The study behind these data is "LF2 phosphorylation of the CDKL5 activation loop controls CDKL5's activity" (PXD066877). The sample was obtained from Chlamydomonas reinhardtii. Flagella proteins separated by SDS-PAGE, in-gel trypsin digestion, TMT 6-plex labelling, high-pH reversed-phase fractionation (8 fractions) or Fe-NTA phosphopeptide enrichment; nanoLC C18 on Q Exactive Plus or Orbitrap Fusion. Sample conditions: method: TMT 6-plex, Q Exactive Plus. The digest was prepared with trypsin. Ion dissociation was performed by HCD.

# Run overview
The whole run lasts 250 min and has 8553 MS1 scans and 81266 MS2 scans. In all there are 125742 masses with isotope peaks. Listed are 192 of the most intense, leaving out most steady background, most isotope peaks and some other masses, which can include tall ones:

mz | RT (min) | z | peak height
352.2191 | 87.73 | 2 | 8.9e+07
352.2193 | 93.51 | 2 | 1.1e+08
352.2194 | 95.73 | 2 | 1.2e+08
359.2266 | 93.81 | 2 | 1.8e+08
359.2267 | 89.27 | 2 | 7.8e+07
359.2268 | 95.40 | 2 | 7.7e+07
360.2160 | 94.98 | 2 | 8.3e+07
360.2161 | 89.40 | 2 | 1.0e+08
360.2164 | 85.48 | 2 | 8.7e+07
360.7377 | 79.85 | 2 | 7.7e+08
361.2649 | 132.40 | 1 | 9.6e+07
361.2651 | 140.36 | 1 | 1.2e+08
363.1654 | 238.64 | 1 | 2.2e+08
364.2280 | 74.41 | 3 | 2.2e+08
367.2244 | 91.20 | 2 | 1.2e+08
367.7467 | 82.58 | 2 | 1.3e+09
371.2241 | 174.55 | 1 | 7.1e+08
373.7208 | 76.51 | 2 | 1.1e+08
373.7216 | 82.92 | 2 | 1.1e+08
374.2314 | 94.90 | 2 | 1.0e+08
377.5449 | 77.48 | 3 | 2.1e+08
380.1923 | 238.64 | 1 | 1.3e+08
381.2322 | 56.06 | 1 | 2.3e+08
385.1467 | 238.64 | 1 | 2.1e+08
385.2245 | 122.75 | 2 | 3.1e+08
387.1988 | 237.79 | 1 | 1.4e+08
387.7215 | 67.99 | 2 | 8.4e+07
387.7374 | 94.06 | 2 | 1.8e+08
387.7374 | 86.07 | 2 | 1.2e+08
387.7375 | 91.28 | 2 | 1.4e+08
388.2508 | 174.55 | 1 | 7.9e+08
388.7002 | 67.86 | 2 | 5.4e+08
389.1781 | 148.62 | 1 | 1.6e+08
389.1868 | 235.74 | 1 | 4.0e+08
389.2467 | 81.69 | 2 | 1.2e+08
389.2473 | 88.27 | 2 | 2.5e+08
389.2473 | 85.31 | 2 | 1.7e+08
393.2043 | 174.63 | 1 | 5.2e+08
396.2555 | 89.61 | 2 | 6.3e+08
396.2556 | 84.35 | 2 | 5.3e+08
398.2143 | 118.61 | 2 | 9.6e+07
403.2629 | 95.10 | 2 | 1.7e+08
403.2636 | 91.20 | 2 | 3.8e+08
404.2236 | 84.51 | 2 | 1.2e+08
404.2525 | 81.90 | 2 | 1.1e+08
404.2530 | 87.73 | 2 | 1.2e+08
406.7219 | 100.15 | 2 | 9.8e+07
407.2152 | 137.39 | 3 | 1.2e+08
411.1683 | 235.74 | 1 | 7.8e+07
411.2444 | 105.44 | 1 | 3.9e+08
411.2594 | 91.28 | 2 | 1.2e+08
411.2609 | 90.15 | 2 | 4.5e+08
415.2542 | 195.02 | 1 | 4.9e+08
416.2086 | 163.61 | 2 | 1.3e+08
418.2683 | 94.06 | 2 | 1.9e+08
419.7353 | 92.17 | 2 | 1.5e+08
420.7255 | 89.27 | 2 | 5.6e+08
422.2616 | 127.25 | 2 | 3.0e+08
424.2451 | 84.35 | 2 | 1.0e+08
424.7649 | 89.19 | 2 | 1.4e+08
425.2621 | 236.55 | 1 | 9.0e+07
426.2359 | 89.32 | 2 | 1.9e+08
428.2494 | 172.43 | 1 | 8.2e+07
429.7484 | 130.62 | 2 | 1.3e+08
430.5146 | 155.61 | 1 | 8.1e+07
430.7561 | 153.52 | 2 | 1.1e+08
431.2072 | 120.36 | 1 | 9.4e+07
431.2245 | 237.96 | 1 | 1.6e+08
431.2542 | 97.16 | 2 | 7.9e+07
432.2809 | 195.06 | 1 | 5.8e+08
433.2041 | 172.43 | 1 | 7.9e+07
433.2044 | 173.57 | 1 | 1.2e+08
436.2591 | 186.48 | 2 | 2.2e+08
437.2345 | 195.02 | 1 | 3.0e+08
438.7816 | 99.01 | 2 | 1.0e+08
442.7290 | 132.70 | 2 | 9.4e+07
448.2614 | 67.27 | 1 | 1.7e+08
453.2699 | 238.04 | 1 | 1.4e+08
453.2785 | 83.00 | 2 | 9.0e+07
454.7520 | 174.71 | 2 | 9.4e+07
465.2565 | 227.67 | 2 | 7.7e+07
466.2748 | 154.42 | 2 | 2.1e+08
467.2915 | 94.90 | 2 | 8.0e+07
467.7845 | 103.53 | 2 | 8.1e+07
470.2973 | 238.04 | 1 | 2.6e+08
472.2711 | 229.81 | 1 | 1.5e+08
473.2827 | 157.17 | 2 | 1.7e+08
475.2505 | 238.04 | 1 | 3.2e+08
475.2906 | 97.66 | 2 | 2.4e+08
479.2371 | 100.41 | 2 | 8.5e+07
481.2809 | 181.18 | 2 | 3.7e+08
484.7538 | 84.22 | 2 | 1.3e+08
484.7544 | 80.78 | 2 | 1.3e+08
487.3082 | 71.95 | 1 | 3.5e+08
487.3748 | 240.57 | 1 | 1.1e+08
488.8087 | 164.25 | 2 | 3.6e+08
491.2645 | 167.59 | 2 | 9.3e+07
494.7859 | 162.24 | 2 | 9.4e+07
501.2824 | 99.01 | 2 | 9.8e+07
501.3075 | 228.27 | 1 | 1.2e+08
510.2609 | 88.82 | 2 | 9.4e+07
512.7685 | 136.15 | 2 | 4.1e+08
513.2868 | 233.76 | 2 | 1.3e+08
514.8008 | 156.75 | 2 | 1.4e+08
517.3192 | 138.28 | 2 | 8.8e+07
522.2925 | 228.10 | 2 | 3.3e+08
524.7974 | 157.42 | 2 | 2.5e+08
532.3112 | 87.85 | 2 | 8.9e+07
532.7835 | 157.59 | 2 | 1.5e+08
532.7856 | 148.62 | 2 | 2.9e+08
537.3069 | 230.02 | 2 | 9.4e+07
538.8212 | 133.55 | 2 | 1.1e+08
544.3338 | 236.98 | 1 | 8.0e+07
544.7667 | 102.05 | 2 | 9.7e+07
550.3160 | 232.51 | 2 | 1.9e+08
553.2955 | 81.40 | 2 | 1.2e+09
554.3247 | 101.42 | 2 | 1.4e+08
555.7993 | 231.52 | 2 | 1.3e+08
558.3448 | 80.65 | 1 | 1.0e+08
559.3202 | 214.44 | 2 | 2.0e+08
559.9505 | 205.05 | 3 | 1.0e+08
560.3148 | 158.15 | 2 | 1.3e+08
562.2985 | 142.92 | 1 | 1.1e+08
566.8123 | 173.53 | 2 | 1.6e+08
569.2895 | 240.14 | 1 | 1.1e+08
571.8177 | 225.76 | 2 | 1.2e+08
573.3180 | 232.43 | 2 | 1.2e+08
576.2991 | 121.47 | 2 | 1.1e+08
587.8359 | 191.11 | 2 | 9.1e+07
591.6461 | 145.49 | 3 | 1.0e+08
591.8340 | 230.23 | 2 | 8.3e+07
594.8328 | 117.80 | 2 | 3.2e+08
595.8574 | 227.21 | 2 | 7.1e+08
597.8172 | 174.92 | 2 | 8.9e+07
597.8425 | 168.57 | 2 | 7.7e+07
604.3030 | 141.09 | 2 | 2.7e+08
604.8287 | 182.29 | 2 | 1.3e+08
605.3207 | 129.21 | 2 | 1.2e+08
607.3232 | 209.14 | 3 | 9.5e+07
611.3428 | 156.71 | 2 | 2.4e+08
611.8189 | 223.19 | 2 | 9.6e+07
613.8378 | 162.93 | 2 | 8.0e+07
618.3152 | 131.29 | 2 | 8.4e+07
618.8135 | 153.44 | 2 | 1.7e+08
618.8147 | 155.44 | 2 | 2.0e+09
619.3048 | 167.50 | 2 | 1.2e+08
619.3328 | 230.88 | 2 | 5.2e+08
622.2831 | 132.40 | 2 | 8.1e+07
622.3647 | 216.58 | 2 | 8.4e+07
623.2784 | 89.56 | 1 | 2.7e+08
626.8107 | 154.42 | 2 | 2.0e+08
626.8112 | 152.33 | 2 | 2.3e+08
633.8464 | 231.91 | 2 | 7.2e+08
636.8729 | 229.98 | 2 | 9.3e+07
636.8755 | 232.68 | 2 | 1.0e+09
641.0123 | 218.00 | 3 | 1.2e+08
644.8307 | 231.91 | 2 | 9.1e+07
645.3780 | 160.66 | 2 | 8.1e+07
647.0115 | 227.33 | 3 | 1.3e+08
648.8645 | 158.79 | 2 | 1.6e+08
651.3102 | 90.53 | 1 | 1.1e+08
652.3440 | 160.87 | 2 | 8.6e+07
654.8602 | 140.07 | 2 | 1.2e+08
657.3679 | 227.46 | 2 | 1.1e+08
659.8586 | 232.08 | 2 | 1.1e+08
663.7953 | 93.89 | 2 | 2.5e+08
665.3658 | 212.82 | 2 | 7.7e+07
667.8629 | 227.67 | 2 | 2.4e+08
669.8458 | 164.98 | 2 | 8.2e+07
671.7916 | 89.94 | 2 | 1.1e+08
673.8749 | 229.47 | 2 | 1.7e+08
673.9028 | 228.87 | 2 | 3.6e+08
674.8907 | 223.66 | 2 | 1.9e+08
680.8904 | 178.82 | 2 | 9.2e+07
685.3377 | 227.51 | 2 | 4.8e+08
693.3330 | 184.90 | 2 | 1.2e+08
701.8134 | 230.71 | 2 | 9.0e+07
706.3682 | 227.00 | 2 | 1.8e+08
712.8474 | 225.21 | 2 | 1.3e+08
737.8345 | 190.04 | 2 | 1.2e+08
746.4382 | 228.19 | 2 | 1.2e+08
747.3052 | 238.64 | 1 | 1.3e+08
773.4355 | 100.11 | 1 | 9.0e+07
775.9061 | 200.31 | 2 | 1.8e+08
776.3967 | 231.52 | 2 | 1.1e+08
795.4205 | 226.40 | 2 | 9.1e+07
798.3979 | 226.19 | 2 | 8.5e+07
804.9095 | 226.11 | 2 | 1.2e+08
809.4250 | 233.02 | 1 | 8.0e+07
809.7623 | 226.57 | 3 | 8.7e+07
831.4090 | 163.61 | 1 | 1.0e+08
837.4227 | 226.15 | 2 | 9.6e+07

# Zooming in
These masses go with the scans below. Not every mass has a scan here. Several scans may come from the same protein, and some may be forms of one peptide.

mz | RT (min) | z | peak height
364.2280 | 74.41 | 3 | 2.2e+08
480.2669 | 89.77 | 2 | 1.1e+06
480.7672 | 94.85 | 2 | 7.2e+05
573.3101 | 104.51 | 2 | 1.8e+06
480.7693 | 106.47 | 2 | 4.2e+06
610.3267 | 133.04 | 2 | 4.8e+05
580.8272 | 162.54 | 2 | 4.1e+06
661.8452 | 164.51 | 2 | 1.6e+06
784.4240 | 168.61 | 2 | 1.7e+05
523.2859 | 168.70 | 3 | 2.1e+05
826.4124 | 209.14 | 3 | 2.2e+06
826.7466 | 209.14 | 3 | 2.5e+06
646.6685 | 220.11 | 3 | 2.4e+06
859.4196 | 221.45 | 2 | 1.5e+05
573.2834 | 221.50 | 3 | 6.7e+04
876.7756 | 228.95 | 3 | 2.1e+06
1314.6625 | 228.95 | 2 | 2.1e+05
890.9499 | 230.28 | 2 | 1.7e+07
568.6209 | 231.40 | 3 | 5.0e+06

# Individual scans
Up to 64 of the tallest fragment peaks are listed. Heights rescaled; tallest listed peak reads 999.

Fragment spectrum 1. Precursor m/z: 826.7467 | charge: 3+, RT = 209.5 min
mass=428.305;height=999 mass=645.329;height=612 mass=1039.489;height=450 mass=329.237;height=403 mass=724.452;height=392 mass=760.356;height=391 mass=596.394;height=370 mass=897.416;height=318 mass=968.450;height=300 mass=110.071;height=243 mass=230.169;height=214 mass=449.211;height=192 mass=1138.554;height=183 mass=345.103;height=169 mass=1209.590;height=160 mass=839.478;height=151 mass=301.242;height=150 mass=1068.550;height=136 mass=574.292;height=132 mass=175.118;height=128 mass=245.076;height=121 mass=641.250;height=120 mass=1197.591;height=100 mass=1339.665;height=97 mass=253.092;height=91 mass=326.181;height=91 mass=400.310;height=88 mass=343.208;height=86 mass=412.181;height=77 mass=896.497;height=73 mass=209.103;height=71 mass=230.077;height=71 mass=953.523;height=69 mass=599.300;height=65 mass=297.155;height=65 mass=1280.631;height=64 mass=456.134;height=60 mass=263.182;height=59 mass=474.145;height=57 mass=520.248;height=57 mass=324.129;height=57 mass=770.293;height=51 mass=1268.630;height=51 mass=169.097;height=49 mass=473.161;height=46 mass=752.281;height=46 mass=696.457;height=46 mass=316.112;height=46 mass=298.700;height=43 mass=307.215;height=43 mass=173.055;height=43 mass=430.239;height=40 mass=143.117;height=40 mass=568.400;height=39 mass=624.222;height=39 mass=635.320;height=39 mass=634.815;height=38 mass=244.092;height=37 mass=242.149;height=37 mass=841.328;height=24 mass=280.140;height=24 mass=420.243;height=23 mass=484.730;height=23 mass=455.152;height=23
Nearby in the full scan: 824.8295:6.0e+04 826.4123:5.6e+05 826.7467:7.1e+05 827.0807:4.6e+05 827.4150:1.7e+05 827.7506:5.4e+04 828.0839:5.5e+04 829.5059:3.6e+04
Likeliest peptide: [+229.1629]-VVPAQDGGDEAAVAAHDAGSSPAR at M+1
Probability correct: 99%
Protein: PF6 protein (CHLRE_10g434400v5, Q9ATK5)
Fragment ions: 428.305: b2, 645.329: y7, 1039.489: y11, 329.237: b1, 724.452: b5, 760.356: y8, 596.394: b4, 897.416: y9, 968.450: y10, 110.071: imm. H, 230.169: whole tag, 449.211: y9++, 1138.554: y12, 345.103: DGGD internal, 1209.590: y13, 839.478: b6, 301.242: a1, 1068.550: b9, 574.292: y6, 175.118: y1, 245.076: DE internal, 1197.591: b10, 1339.665: b12, 253.092: HD internal, 326.181: y3-NH3, 400.310: a2, 343.208: y3, 412.181: PAQD internal, 896.497: b7, 209.103: AH internal, 230.077: DGG internal, 953.523: b8, 297.155: PAQ internal, 1280.631: y14, 520.248: y11++, 324.129: AHD internal, 1268.630: b11, 169.097: PA internal, 696.457: a5, 316.112: DEA internal, 173.055: DG internal, 430.239: y4, 568.400: a4, 244.092: QD internal, 242.149: AAV internal, 280.140: AAH internal, 484.730: y10++

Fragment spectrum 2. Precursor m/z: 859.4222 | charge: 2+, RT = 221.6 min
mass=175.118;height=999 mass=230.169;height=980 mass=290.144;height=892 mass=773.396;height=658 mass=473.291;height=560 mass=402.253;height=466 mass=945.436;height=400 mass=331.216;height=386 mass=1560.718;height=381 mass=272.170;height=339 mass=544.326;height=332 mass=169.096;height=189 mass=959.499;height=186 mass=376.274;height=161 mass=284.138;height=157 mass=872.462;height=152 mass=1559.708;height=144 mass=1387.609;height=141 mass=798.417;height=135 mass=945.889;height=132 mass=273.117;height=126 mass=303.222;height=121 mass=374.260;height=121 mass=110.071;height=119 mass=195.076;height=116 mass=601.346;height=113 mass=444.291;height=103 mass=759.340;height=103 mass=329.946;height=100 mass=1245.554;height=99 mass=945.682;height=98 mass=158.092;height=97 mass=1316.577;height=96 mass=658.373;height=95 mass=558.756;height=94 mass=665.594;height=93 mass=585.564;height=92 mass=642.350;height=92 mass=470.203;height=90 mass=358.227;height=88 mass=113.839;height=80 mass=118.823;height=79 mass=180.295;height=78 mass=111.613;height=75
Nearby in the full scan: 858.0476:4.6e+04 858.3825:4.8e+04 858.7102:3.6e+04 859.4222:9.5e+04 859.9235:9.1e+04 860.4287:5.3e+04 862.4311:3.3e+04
Likeliest peptide: [+229.1629]-TAAAGGDVSPWADDR
Probability correct: 99%
Protein: type I protein arginine methyltransferase (CHLRE_16g685900v5, A0A2K3CUR3)
Fragment ions: 175.118: y1, 230.169: whole tag, 290.144: y2, 773.396: b7, 473.291: b3, 402.253: b2, 945.436: y8, 331.216: b1, 544.326: b4, 959.499: b9, 284.138: PW internal, 872.462: b8, 1387.609: y14, 273.117: y2-NH3, 303.222: a1, 374.260: a2, 601.346: b5, 759.340: y6, 1245.554: y12, 158.092: y1-NH3, 1316.577: y13, 658.373: b6, 470.203: PWAD internal

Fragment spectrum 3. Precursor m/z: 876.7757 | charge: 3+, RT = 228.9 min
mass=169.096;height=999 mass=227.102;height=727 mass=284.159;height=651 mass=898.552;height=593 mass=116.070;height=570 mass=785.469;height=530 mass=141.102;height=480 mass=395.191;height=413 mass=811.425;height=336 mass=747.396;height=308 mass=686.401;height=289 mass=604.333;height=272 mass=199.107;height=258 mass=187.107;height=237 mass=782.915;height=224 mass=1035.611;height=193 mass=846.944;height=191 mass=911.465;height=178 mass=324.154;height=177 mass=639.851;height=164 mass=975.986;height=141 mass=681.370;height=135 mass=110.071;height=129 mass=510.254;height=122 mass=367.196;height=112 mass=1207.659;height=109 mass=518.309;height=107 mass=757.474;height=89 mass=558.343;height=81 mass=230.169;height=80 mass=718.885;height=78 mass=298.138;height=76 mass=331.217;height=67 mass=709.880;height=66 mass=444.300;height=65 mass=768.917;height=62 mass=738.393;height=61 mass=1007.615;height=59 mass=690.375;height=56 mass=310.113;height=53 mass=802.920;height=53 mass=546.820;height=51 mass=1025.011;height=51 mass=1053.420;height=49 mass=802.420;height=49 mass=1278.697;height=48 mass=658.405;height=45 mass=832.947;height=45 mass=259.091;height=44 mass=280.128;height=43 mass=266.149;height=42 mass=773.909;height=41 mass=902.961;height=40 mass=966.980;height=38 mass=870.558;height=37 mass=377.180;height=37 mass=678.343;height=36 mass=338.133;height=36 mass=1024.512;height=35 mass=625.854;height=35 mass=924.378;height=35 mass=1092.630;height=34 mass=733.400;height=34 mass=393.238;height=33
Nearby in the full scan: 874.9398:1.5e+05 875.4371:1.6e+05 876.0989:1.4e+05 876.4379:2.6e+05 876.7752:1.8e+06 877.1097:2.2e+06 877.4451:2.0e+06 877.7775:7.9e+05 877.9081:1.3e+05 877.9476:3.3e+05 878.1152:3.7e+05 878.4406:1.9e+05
Likeliest peptide: [+229.1629]-TLNQVIHGDATGGAGAEEPAPEPAP
Probability correct: 99%
Protein: PF6 protein (CHLRE_10g434400v5, Q9ATK5)
Fragment ions: 169.096: y2-H2O, 227.102: EP internal, 284.159: y3, 898.552: b6, 116.070: y1, 785.469: b5, 395.191: y4-H2O, 811.425: b15++, 747.396: b13++, 686.401: b4, 604.333: b9++, 199.107: EP-CO internal, 187.107: y2, 782.915: b14++, 1035.611: b7, 846.944: b16++, 911.465: b17++, 324.154: PEP internal, 639.851: b10++, 975.986: b18++, 681.370: b11-H2O++, 110.071: imm. H, 510.254: y5, 1207.659: b9, 518.309: b7++, 757.474: a5, 558.343: b3, 230.169: whole tag, 718.885: b12++, 298.138: EPA internal, 331.217: b1, 709.880: b12-H2O++, 444.300: b2, 738.393: b13-H2O++, 1007.615: a7, 690.375: b11++, 310.113: HGD internal, 802.920: b15-NH3++, 546.820: b8++, 1025.011: b19++ isotope, 802.420: b15-H2O++, 1278.697: b10, 658.405: a4, 259.091: EE internal, 280.128: EPA-H2O internal, 266.149: y3-H2O, 773.909: b14-H2O++, 966.980: b18-H2O++, 870.558: a6, 678.343: y7, 1024.512: b19++, 1092.630: b8

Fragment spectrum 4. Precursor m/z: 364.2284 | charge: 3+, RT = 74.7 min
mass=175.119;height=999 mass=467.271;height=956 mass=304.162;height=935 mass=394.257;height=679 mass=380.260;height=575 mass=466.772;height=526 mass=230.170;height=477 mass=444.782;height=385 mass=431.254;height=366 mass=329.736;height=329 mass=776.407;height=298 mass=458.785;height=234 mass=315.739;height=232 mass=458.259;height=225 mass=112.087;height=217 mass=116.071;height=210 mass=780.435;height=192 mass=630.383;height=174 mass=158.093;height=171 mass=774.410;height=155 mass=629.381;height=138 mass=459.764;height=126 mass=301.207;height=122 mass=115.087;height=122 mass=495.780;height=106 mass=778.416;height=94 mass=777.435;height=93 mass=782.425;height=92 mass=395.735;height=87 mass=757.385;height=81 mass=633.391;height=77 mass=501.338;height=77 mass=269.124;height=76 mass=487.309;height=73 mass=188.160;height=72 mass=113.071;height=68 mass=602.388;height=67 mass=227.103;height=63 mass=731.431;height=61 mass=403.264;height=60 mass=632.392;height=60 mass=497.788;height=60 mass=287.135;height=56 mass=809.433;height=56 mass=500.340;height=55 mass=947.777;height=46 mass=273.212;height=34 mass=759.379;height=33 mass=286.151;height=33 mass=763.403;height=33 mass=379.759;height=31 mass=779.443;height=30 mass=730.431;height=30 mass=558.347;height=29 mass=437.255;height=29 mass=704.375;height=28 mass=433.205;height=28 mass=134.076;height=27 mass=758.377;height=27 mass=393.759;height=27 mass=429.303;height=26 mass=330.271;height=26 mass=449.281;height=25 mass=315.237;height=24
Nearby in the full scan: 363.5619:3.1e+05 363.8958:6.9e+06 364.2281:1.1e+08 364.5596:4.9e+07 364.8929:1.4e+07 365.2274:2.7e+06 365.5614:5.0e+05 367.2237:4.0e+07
Likeliest peptide: none found

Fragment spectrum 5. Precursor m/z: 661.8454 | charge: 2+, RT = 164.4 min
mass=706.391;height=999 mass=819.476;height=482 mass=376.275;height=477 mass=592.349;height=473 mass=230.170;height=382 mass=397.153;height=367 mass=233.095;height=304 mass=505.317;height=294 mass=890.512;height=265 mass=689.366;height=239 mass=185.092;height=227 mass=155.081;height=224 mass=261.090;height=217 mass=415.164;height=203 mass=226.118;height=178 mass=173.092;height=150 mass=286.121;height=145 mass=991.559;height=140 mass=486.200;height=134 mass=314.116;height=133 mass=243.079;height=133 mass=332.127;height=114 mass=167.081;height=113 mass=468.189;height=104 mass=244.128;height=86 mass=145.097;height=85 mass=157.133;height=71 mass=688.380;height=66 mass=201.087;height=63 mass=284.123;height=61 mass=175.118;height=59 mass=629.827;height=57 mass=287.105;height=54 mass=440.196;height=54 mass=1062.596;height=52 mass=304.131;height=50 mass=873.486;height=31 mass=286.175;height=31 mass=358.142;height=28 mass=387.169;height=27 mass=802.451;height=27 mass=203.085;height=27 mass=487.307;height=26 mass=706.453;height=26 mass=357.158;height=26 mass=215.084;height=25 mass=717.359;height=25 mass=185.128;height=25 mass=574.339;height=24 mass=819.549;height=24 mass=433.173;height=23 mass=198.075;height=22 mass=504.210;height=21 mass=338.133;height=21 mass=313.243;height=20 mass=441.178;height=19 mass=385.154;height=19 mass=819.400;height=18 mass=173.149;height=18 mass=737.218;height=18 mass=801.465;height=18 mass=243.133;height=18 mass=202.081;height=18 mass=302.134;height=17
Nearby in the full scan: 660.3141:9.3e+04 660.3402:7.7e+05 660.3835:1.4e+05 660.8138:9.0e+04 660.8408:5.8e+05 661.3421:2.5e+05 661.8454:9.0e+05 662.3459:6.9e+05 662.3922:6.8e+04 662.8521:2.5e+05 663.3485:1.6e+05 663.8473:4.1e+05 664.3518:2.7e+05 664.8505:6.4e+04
Likeliest peptide: EMATAINSEK[+229.1629]
Probability correct: 99%
Protein: PF6 protein (CHLRE_10g434400v5, Q9ATK5)
Fragment ions: 706.391: y4, 819.476: y5, 376.275: y1, 592.349: y3, 230.170: whole tag, 233.095: a2, 505.317: y2, 890.512: y6, 689.366: y4-NH3, 155.081: AT-H2O internal, 261.090: b2, 415.164: b4-H2O, 226.118: ATA-H2O internal, 173.092: AT internal, 991.559: y7, 486.200: b5-H2O, 314.116: b3-H2O, 243.079: b2-H2O, 332.127: b3, 244.128: ATA internal, 145.097: AT-CO internal, 157.133: AI-CO internal, 688.380: y4-H2O, 1062.596: y8, 304.131: a3, 873.486: y6-NH3, 286.175: TAI internal, 802.451: y5-NH3, 203.085: MA internal, 487.307: y2-H2O, 185.128: AI internal, 574.339: y3-H2O, 433.173: b4, 504.210: b5, 801.465: y5-H2O, 202.081: NS internal

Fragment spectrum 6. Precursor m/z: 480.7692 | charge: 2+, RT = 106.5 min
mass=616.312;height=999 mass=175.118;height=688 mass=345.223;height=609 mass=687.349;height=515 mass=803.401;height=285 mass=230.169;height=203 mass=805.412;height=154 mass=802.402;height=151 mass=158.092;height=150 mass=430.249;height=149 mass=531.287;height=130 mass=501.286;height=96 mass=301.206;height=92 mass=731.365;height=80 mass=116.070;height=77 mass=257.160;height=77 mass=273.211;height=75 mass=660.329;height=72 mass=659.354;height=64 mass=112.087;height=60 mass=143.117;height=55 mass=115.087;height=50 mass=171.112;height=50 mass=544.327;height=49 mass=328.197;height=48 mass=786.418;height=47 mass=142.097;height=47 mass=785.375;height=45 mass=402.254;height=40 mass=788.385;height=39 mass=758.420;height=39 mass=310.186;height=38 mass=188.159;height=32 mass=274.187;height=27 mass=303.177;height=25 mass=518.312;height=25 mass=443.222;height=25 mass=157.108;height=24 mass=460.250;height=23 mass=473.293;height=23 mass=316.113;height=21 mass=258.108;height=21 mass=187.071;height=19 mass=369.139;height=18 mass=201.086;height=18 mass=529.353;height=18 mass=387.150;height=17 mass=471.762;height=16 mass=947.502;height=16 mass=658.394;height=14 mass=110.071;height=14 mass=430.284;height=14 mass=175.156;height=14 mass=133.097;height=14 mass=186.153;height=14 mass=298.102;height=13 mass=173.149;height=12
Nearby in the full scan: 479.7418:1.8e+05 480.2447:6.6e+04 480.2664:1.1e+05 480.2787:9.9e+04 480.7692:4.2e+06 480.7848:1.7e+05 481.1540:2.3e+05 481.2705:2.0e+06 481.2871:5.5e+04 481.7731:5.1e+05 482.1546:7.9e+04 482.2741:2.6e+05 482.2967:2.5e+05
Likeliest peptide: [+229.1629]-AEADAVR
Probability correct: 99%
Protein: PF6 protein (CHLRE_10g434400v5, Q9ATK5)
Fragment ions: 616.312: b4, 175.118: y1, 345.223: y3, 687.349: b5, 230.169: whole tag, 158.092: y1-NH3, 430.249: b2, 531.287: y5, 501.286: b3, 301.206: b1, 257.160: y2-NH3, 273.211: a1, 660.329: y6, 659.354: a5, 112.087: imm. R-NH3, 143.117: AV-CO internal, 171.112: AV internal, 328.197: y3-NH3, 786.418: b6, 402.254: a2, 758.420: a6, 274.187: y2, 443.222: y4-NH3, 157.108: y1-H2O, 460.250: y4, 473.293: a3, 316.113: EAD internal, 258.108: ADA internal, 187.071: AD internal, 201.086: EA internal, 387.150: EADA internal, 471.762: p-H2O++, 298.102: EAD-H2O internal

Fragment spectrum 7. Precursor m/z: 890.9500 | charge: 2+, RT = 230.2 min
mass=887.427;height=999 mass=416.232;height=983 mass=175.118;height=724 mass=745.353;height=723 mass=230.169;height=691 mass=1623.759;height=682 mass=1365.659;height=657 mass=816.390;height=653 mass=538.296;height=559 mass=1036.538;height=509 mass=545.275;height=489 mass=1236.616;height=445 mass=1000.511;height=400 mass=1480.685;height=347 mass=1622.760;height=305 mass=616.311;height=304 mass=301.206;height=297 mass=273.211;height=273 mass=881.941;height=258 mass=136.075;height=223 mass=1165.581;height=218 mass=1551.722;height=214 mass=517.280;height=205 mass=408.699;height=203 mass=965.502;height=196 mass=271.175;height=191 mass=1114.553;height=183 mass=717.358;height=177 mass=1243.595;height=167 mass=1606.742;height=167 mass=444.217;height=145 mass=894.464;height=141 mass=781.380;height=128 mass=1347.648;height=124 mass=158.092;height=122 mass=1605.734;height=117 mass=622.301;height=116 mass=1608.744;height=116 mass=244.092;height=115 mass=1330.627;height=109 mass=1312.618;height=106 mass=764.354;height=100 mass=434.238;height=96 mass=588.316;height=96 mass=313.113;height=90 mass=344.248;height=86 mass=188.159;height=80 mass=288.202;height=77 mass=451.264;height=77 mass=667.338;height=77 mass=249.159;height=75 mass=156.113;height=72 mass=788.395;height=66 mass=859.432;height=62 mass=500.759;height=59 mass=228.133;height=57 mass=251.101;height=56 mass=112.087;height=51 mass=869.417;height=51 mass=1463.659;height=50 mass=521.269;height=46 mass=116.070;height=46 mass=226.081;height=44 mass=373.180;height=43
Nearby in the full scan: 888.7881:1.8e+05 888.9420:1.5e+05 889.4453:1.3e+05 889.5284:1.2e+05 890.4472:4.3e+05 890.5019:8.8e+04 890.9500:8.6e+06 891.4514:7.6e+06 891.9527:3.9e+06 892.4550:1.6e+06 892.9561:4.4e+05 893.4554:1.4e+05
Likeliest peptide: [+229.1629]-ADEAEAALNESYLR
Probability correct: 99%
Protein: PF6 protein (CHLRE_10g434400v5, Q9ATK5)
Fragment ions: 887.427: b7, 416.232: b2, 175.118: y1, 745.353: b5, 230.169: whole tag, 1365.659: y12, 816.390: b6, 538.296: y4, 1036.538: y9, 545.275: b3, 1236.616: y11, 1000.511: b8, 1480.685: y13, 616.311: b4, 301.206: b1, 273.211: a1, 881.941: p-H2O++, 136.075: imm. Y, 1165.581: y10, 517.280: a3, 965.502: y8, 271.175: y2-NH3, 1114.553: b9, 717.358: a5, 1243.595: b10, 894.464: y7, 781.380: y6, 1347.648: y12-H2O, 158.092: y1-NH3, 244.092: NE internal, 1330.627: b11, 1312.618: b11-H2O, 764.354: y6-NH3, 434.238: y3-NH3, 588.316: a4, 288.202: y2, 451.264: y3, 667.338: y5, 788.395: a6, 859.432: a7, 228.133: LN internal, 251.101: SY internal, 112.087: imm. R-NH3, 869.417: b7-H2O, 1463.659: y13-NH3, 521.269: y4-NH3, 226.081: NE-H2O internal

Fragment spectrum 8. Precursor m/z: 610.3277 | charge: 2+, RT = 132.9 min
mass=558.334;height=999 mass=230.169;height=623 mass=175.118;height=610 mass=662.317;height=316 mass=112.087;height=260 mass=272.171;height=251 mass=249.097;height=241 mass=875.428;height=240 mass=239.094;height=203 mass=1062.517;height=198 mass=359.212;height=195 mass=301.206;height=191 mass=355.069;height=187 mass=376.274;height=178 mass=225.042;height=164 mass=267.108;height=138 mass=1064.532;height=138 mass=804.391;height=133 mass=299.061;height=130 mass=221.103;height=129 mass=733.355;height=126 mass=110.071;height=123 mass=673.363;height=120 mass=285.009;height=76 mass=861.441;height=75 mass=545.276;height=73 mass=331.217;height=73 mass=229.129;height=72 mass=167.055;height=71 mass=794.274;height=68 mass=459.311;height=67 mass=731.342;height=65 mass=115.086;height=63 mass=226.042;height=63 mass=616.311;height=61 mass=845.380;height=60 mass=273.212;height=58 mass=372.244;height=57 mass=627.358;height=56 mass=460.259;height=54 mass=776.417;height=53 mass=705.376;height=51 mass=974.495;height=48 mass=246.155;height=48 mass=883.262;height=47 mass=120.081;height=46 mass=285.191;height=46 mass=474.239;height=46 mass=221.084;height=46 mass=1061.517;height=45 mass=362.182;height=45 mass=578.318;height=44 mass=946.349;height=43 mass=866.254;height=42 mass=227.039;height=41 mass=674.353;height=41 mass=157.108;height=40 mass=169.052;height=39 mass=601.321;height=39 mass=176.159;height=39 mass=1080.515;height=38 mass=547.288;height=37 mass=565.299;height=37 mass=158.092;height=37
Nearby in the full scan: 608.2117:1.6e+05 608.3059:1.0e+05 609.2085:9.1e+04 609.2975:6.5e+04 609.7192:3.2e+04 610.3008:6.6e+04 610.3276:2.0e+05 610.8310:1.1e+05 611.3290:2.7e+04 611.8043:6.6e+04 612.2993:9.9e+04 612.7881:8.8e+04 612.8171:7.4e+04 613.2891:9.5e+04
Likeliest peptide: [+229.1629]-ETSDAAAVAR
Probability correct: 99%
Protein: PF6 protein (CHLRE_10g434400v5, Q9ATK5)
Fragment ions: 558.334: y6, 230.169: whole tag, 175.118: y1, 662.317: b4, 112.087: imm. R-NH3, 875.428: b7, 359.212: b1, 804.391: b6, 733.355: b5, 673.363: y7, 861.441: y9, 331.217: a1, 229.129: y2-NH3, 460.259: b2, 974.495: b8, 246.155: y2, 157.108: y1-H2O, 601.321: p-H2O++, 547.288: b3, 158.092: y1-NH3

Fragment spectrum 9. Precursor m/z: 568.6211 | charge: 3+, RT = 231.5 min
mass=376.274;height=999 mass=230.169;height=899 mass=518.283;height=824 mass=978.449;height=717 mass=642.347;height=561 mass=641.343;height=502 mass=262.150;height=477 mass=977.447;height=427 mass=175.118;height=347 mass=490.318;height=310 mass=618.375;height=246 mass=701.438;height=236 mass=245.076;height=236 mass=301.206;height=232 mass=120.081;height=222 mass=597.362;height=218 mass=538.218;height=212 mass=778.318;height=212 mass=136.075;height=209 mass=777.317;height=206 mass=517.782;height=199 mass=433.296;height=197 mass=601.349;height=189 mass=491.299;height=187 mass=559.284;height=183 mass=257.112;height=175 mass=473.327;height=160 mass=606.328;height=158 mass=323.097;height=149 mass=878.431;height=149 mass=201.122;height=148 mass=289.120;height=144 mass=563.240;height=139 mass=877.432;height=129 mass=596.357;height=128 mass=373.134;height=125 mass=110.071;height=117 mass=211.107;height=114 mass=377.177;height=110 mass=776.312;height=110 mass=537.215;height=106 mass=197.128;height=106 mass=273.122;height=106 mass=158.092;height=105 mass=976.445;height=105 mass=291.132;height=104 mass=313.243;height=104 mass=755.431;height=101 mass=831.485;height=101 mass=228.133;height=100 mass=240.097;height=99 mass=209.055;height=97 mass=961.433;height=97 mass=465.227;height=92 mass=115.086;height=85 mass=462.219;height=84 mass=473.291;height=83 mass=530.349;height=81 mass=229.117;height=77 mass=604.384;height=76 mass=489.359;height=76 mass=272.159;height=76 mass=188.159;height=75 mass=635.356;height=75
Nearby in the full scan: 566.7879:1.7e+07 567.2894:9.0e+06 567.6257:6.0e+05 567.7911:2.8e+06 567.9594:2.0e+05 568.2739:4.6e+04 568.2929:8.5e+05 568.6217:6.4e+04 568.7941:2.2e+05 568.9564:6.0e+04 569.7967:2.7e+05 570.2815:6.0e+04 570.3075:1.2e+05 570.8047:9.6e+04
Likeliest peptide: no confident match

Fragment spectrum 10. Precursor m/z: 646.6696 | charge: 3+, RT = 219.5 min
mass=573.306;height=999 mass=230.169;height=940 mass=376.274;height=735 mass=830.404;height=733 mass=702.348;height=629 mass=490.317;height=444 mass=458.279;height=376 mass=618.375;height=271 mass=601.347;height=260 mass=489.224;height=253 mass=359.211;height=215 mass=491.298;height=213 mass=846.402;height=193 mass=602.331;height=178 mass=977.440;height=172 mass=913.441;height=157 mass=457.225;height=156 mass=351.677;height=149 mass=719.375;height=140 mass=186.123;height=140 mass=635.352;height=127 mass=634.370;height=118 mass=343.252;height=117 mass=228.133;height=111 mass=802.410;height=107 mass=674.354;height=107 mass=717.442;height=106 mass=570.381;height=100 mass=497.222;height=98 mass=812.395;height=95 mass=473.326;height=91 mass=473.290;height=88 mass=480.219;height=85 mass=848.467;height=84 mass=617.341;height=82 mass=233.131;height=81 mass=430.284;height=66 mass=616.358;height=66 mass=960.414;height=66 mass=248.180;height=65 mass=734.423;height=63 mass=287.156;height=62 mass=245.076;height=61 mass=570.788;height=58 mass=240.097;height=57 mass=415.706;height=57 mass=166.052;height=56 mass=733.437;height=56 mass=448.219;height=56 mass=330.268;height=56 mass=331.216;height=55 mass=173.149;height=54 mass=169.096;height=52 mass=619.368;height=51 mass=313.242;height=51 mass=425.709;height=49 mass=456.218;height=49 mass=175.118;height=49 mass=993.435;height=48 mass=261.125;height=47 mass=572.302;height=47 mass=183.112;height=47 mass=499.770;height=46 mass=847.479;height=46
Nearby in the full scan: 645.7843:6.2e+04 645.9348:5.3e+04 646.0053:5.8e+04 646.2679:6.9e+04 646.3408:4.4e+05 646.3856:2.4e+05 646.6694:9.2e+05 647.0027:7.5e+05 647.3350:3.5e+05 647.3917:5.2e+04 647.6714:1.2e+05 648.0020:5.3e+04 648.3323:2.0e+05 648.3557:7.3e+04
Likeliest peptide: no confident match

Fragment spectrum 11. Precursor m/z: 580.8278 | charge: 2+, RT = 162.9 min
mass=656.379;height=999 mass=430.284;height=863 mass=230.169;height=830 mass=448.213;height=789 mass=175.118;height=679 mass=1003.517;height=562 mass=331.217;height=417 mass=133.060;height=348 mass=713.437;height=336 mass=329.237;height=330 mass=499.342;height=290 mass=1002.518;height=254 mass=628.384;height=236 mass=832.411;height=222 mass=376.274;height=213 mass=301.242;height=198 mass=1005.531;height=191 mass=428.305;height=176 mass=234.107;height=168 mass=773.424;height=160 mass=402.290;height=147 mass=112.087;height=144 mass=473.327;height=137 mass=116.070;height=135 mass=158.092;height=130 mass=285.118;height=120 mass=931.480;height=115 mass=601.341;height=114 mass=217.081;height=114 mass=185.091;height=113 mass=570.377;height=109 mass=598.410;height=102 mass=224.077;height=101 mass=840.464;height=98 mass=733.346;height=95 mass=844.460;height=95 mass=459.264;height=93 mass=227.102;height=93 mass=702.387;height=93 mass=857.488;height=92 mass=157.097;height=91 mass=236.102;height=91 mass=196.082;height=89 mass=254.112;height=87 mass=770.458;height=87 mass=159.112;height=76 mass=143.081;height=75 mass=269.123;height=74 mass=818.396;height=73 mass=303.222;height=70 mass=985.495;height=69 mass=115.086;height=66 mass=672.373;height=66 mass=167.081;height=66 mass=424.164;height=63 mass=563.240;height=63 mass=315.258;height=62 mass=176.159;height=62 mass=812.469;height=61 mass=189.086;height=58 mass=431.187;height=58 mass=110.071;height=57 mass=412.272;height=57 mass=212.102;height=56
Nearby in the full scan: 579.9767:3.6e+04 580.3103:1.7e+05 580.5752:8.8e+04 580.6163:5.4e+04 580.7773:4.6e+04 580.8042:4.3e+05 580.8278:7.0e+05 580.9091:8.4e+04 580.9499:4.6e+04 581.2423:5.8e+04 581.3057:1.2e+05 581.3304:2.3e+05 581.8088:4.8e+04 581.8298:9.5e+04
Likeliest peptide: [+229.1629]-VVAVDGSER
Probability correct: 99%
Protein: type I protein arginine methyltransferase (CHLRE_16g685900v5, A0A2K3CUR3)
Fragment ions: 230.169: whole tag, 448.213: y4, 175.118: y1, 713.437: b5, 329.237: b1, 499.342: b3, 832.411: y8, 301.242: a1, 428.305: b2, 112.087: imm. R-NH3, 158.092: y1-NH3, 598.410: b4, 733.346: y7, 857.488: b7, 770.458: b6, 563.240: y5, 431.187: y4-NH3
Likely interfering peptide: [+229.1629]-LETEAAAAR/2 at m/z 580.83, with 459.264: y5, 702.387: b4, 773.424: b5, 818.396: y8, 844.460: b6

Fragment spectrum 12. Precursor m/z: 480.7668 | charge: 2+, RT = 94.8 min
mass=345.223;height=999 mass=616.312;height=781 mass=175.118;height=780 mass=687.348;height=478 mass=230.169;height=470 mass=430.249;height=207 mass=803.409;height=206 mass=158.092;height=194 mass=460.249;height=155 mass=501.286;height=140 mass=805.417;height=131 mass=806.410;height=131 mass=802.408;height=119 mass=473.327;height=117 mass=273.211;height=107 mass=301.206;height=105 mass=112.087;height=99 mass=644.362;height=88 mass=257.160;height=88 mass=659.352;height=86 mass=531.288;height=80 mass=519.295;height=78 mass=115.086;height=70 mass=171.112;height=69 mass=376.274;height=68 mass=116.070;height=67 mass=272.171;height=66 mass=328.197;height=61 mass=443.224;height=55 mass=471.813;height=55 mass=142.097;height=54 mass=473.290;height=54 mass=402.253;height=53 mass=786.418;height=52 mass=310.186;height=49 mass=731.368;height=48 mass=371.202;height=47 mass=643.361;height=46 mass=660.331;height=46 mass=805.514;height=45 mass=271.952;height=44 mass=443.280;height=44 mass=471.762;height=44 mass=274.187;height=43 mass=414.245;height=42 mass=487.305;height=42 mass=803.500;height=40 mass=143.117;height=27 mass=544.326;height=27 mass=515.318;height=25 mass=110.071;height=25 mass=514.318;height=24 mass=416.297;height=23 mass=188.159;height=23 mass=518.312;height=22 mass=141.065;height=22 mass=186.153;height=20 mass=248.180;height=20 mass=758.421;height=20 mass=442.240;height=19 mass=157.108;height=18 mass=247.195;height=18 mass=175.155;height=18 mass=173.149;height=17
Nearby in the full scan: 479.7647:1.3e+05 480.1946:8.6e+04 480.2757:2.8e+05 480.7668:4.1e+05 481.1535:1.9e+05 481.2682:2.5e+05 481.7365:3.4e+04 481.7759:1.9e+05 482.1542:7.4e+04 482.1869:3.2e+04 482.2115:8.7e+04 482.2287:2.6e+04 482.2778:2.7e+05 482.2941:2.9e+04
The same precursor as scan 6, but 12 min earlier. Shared peaks include scan 6's b5, b6, y1, y2, y3, y4, y5 and y6.
Likeliest peptide: [+229.1629]-AEADAVR
Probability correct: 90%
Protein: PF6 protein (CHLRE_10g434400v5, Q9ATK5)
Fragment ions: 345.223: y3, 616.312: b4, 175.118: y1, 687.348: b5, 230.169: whole tag, 430.249: b2, 158.092: y1-NH3, 460.249: y4, 501.286: b3, 273.211: a1, 301.206: b1, 112.087: imm. R-NH3, 257.160: y2-NH3, 659.352: a5, 531.288: y5, 171.112: AV internal, 328.197: y3-NH3, 443.224: y4-NH3, 473.290: a3, 402.253: a2, 786.418: b6, 660.331: y6, 471.762: p-H2O++, 274.187: y2, 143.117: AV-CO internal, 758.421: a6, 442.240: y4-H2O, 157.108: y1-H2O

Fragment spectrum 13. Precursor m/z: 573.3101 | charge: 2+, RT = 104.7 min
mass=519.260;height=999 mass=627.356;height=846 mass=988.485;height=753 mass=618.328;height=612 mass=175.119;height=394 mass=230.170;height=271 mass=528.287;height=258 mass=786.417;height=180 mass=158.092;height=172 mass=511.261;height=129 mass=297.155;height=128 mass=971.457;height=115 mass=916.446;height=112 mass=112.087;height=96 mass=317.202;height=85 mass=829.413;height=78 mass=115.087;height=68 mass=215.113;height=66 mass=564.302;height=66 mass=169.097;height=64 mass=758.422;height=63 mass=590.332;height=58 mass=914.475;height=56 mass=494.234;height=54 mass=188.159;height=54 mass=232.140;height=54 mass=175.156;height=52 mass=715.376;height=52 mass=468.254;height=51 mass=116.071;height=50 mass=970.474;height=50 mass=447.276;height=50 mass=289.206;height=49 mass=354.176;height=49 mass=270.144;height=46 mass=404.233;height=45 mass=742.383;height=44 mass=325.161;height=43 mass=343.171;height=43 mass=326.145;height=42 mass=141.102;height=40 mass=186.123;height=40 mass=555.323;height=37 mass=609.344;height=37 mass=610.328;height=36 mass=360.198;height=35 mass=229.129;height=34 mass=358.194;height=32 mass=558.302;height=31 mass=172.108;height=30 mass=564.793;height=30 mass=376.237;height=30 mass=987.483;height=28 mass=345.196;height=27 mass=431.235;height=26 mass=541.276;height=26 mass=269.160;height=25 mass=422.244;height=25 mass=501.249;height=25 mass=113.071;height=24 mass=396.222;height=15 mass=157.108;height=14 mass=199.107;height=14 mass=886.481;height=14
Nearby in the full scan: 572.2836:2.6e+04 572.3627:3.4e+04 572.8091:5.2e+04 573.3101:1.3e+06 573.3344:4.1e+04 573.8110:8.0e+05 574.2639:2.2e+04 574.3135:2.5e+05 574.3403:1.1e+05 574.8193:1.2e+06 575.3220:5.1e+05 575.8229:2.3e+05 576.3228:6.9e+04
Likeliest peptide: [+229.1629]-SSDVPAQGR
Probability correct: 99%
Protein: Pherophorin domain-containing protein (CHLRE_17g696700v5, A0A2K3CNM5)
Fragment ions: 519.260: b3, 627.356: y6, 618.328: b4, 175.119: y1, 230.170: whole tag, 528.287: y5, 786.417: b6, 158.092: y1-NH3, 511.261: y5-NH3, 297.155: PAQ internal, 112.087: imm. R-NH3, 317.202: b1, 829.413: y8, 215.113: y2-NH3, 564.302: p-H2O++, 169.097: PA internal, 758.422: a6, 590.332: a4, 914.475: b7, 232.140: y2, 715.376: b5, 289.206: a1, 354.176: PAQG internal, 404.233: b2, 742.383: y7, 343.171: y3-NH3, 141.102: PA-CO internal, 610.328: y6-NH3, 360.198: y3, 564.793: p-NH3++, 376.237: a2, 431.235: y4, 501.249: b3-H2O, 396.222: VPAQ internal, 157.108: y1-H2O, 886.481: a7

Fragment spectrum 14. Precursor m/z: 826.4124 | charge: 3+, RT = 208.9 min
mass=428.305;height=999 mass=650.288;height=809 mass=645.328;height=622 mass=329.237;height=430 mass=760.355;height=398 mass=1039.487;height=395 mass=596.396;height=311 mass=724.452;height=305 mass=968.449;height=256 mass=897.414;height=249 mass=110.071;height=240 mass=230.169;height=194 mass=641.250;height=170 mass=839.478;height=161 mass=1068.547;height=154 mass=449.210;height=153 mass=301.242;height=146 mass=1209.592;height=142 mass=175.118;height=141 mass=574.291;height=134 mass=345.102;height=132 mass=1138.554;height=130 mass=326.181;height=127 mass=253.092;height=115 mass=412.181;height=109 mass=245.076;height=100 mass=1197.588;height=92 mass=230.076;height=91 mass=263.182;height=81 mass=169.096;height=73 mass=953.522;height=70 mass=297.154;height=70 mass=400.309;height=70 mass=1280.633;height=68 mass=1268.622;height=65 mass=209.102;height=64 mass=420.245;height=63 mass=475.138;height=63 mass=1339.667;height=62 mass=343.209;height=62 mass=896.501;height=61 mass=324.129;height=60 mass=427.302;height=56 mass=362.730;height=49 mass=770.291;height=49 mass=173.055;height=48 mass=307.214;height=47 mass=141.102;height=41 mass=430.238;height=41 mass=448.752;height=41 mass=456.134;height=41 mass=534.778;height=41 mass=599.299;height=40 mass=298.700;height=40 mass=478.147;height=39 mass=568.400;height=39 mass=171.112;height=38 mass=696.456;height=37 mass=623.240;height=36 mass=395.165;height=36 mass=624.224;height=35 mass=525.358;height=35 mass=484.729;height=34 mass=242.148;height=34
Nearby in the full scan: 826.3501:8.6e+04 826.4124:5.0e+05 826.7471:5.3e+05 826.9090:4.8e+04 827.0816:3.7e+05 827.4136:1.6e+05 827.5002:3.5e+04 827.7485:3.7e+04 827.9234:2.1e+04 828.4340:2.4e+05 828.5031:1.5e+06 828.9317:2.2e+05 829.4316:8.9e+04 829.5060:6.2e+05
Likeliest peptide: [+229.1629]-VVPAQDGGDEAAVAAHDAGSSPAR
Probability correct: 99%
Protein: PF6 protein (CHLRE_10g434400v5, Q9ATK5)
Fragment ions: 428.305: b2, 645.328: y7, 329.237: b1, 760.355: y8, 1039.487: y11, 596.396: b4, 724.452: b5, 968.449: y10, 897.414: y9, 110.071: imm. H, 230.169: whole tag, 839.478: b6, 1068.547: b9, 449.210: y9++, 301.242: a1, 1209.592: y13, 175.118: y1, 574.291: y6, 345.102: DGGD internal, 1138.554: y12, 326.181: y3-NH3, 253.092: HD internal, 412.181: PAQD internal, 245.076: DE internal, 1197.588: b10, 230.076: DGG internal, 169.096: PA internal, 953.522: b8, 297.154: PAQ internal, 400.309: a2, 1280.633: y14, 1268.622: b11, 209.102: AH internal, 1339.667: b12, 343.209: y3, 896.501: b7, 324.129: AHD internal, 173.055: DG internal, 141.102: PA-CO internal, 430.238: y4, 568.400: a4, 171.112: AV internal, 696.456: a5, 395.165: AAHD internal, 525.358: b3, 484.729: y10++, 242.148: AAV internal

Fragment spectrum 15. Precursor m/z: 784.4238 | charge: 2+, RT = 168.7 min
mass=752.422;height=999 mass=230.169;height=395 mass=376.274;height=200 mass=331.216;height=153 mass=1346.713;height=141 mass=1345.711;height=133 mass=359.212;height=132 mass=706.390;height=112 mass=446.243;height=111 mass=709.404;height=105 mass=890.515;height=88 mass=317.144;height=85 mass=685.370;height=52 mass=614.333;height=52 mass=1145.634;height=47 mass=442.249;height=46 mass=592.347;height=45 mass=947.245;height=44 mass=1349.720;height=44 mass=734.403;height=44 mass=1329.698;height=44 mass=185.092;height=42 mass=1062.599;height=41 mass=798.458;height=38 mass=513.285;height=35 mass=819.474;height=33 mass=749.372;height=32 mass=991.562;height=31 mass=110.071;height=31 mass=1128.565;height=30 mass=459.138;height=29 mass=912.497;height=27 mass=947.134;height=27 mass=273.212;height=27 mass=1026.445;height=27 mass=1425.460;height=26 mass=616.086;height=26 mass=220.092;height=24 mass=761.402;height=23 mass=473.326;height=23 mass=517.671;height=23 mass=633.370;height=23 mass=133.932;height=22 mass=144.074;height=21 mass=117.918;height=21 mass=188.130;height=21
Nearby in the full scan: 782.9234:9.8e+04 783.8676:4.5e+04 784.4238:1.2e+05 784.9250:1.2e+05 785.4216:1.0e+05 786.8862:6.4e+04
Compared with scan 5, this peptide measures about 245.16 Da heavier. The peaks in common include scan 5's y1, y3, y4, y5, y6, y7 and y8. Moved by the same mass: that scan's b5 to 749.372.
Likeliest peptide: [+229.1629]-EM[+15.9949]ATAINSEK[+229.1629]
Probability correct: 99%
Protein: PF6 protein (CHLRE_10g434400v5, Q9ATK5)
Fragment ions: 752.422: p-CH4SO++, 230.169: whole tag, 376.274: y1, 331.216: a1, 359.212: b1, 706.390: y4, 890.515: y6, 685.370: b5-CH4SO, 614.333: b4-CH4SO, 1145.634: y9-CH4SO, 442.249: b2-CH4SO, 592.347: y3, 1062.599: y8, 798.458: b6-CH4SO, 513.285: b3-CH4SO, 819.474: y5, 749.372: b5, 991.562: y7, 1128.565: b9-CH4SO, 912.497: b7-CH4SO

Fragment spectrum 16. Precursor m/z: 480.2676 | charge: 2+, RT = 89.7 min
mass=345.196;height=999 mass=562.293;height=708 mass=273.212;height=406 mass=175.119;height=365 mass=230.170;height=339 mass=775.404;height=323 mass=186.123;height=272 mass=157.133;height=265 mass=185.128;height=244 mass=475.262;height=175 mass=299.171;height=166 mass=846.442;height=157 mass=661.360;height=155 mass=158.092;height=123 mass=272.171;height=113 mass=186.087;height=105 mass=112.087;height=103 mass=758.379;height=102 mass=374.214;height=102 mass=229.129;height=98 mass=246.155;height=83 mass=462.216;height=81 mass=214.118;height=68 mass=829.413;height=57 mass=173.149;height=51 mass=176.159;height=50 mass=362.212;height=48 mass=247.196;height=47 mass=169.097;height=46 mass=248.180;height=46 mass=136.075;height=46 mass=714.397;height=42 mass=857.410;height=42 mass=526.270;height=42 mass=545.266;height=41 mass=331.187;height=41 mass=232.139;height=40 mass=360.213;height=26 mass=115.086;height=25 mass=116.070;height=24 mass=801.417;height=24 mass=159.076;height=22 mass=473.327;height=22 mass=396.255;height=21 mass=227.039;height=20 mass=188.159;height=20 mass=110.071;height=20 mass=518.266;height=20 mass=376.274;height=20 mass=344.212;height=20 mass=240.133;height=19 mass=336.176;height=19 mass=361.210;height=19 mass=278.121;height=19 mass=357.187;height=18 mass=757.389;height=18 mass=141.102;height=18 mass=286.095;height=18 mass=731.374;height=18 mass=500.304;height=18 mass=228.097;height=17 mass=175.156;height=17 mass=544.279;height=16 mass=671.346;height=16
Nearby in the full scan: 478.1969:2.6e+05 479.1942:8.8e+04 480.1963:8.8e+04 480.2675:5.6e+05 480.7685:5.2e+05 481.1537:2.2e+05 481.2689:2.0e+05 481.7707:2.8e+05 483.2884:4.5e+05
Likeliest peptide: LANVSTGAAR
Probability correct: 99%
Protein: PF6 protein (CHLRE_10g434400v5, Q9ATK5)
Fragment ions: 562.293: y6, 175.119: y1, 775.404: y8, 186.123: NV-CO internal, 157.133: a2, 185.128: b2, 475.262: y5, 299.171: b3, 846.442: y9, 661.360: y7, 158.092: y1-NH3, 186.087: AN internal, 112.087: imm. R-NH3, 758.379: y8-NH3, 374.214: y4, 229.129: y2-NH3, 246.155: y2, 214.118: NV internal, 829.413: y9-NH3, 545.266: y6-NH3, 331.187: y7++, 159.076: TG internal, 357.187: y4-NH3, 757.389: y8-H2O, 544.279: y6-H2O

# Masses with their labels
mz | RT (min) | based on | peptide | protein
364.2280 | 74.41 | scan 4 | unknown | -
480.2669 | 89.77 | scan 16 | LANVSTGAAR | PF6 protein (Q9ATK5)
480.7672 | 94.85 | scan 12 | [+229.1629]-AEADAVR | PF6 protein (Q9ATK5)
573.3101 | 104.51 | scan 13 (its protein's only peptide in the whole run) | [+229.1629]-SSDVPAQGR | Pherophorin domain-containing protein (A0A2K3CNM5) (rests on one peptide)
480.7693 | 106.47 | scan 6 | [+229.1629]-AEADAVR | PF6 protein (Q9ATK5)
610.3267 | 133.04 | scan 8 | [+229.1629]-ETSDAAAVAR | PF6 protein (Q9ATK5)
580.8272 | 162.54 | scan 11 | [+229.1629]-VVAVDGSER | type I protein arginine methyltransferase (A0A2K3CUR3)
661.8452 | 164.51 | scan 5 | EMATAINSEK[+229.1629] | PF6 protein (Q9ATK5)
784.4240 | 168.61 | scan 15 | [+229.1629]-EM[+15.9949]ATAINSEK[+229.1629] | PF6 protein (Q9ATK5)
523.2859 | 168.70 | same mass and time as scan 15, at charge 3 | [+229.1629]-EM[+15.9949]ATAINSEK[+229.1629] | PF6 protein (Q9ATK5)
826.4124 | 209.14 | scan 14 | [+229.1629]-VVPAQDGGDEAAVAAHDAGSSPAR | PF6 protein (Q9ATK5)
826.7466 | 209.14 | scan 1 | [+229.1629]-VVPAQDGGDEAAVAAHDAGSSPAR at M+1 | PF6 protein (Q9ATK5)
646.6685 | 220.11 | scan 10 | unknown | -
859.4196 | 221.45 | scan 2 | [+229.1629]-TAAAGGDVSPWADDR | type I protein arginine methyltransferase (A0A2K3CUR3)
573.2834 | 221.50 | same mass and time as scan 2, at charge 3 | [+229.1629]-TAAAGGDVSPWADDR | type I protein arginine methyltransferase (A0A2K3CUR3)
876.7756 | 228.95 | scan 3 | [+229.1629]-TLNQVIHGDATGGAGAEEPAPEPAP | PF6 protein (Q9ATK5)
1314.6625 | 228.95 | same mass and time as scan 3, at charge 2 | [+229.1629]-TLNQVIHGDATGGAGAEEPAPEPAP | PF6 protein (Q9ATK5)
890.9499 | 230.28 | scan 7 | [+229.1629]-ADEAEAALNESYLR | PF6 protein (Q9ATK5)
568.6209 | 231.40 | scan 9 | unknown | -

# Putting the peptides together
- Scans 1, 3, 5, 6, 7, 8, 12, 14, 15 and 16: 7 peptides of PF6 protein (CHLRE_10g434400v5, Q9ATK5). These scans cover residues 1861-1870, 1878-1887, 2058-2078, 2122-2131, 2191-2214 and 2277-2301 of its 2301 residues.
- Scans 2 and 11: 2 peptides of type I protein arginine methyltransferase (CHLRE_16g685900v5, A0A2K3CUR3). These scans cover residues 126-140 and 352-360 of its 658 residues.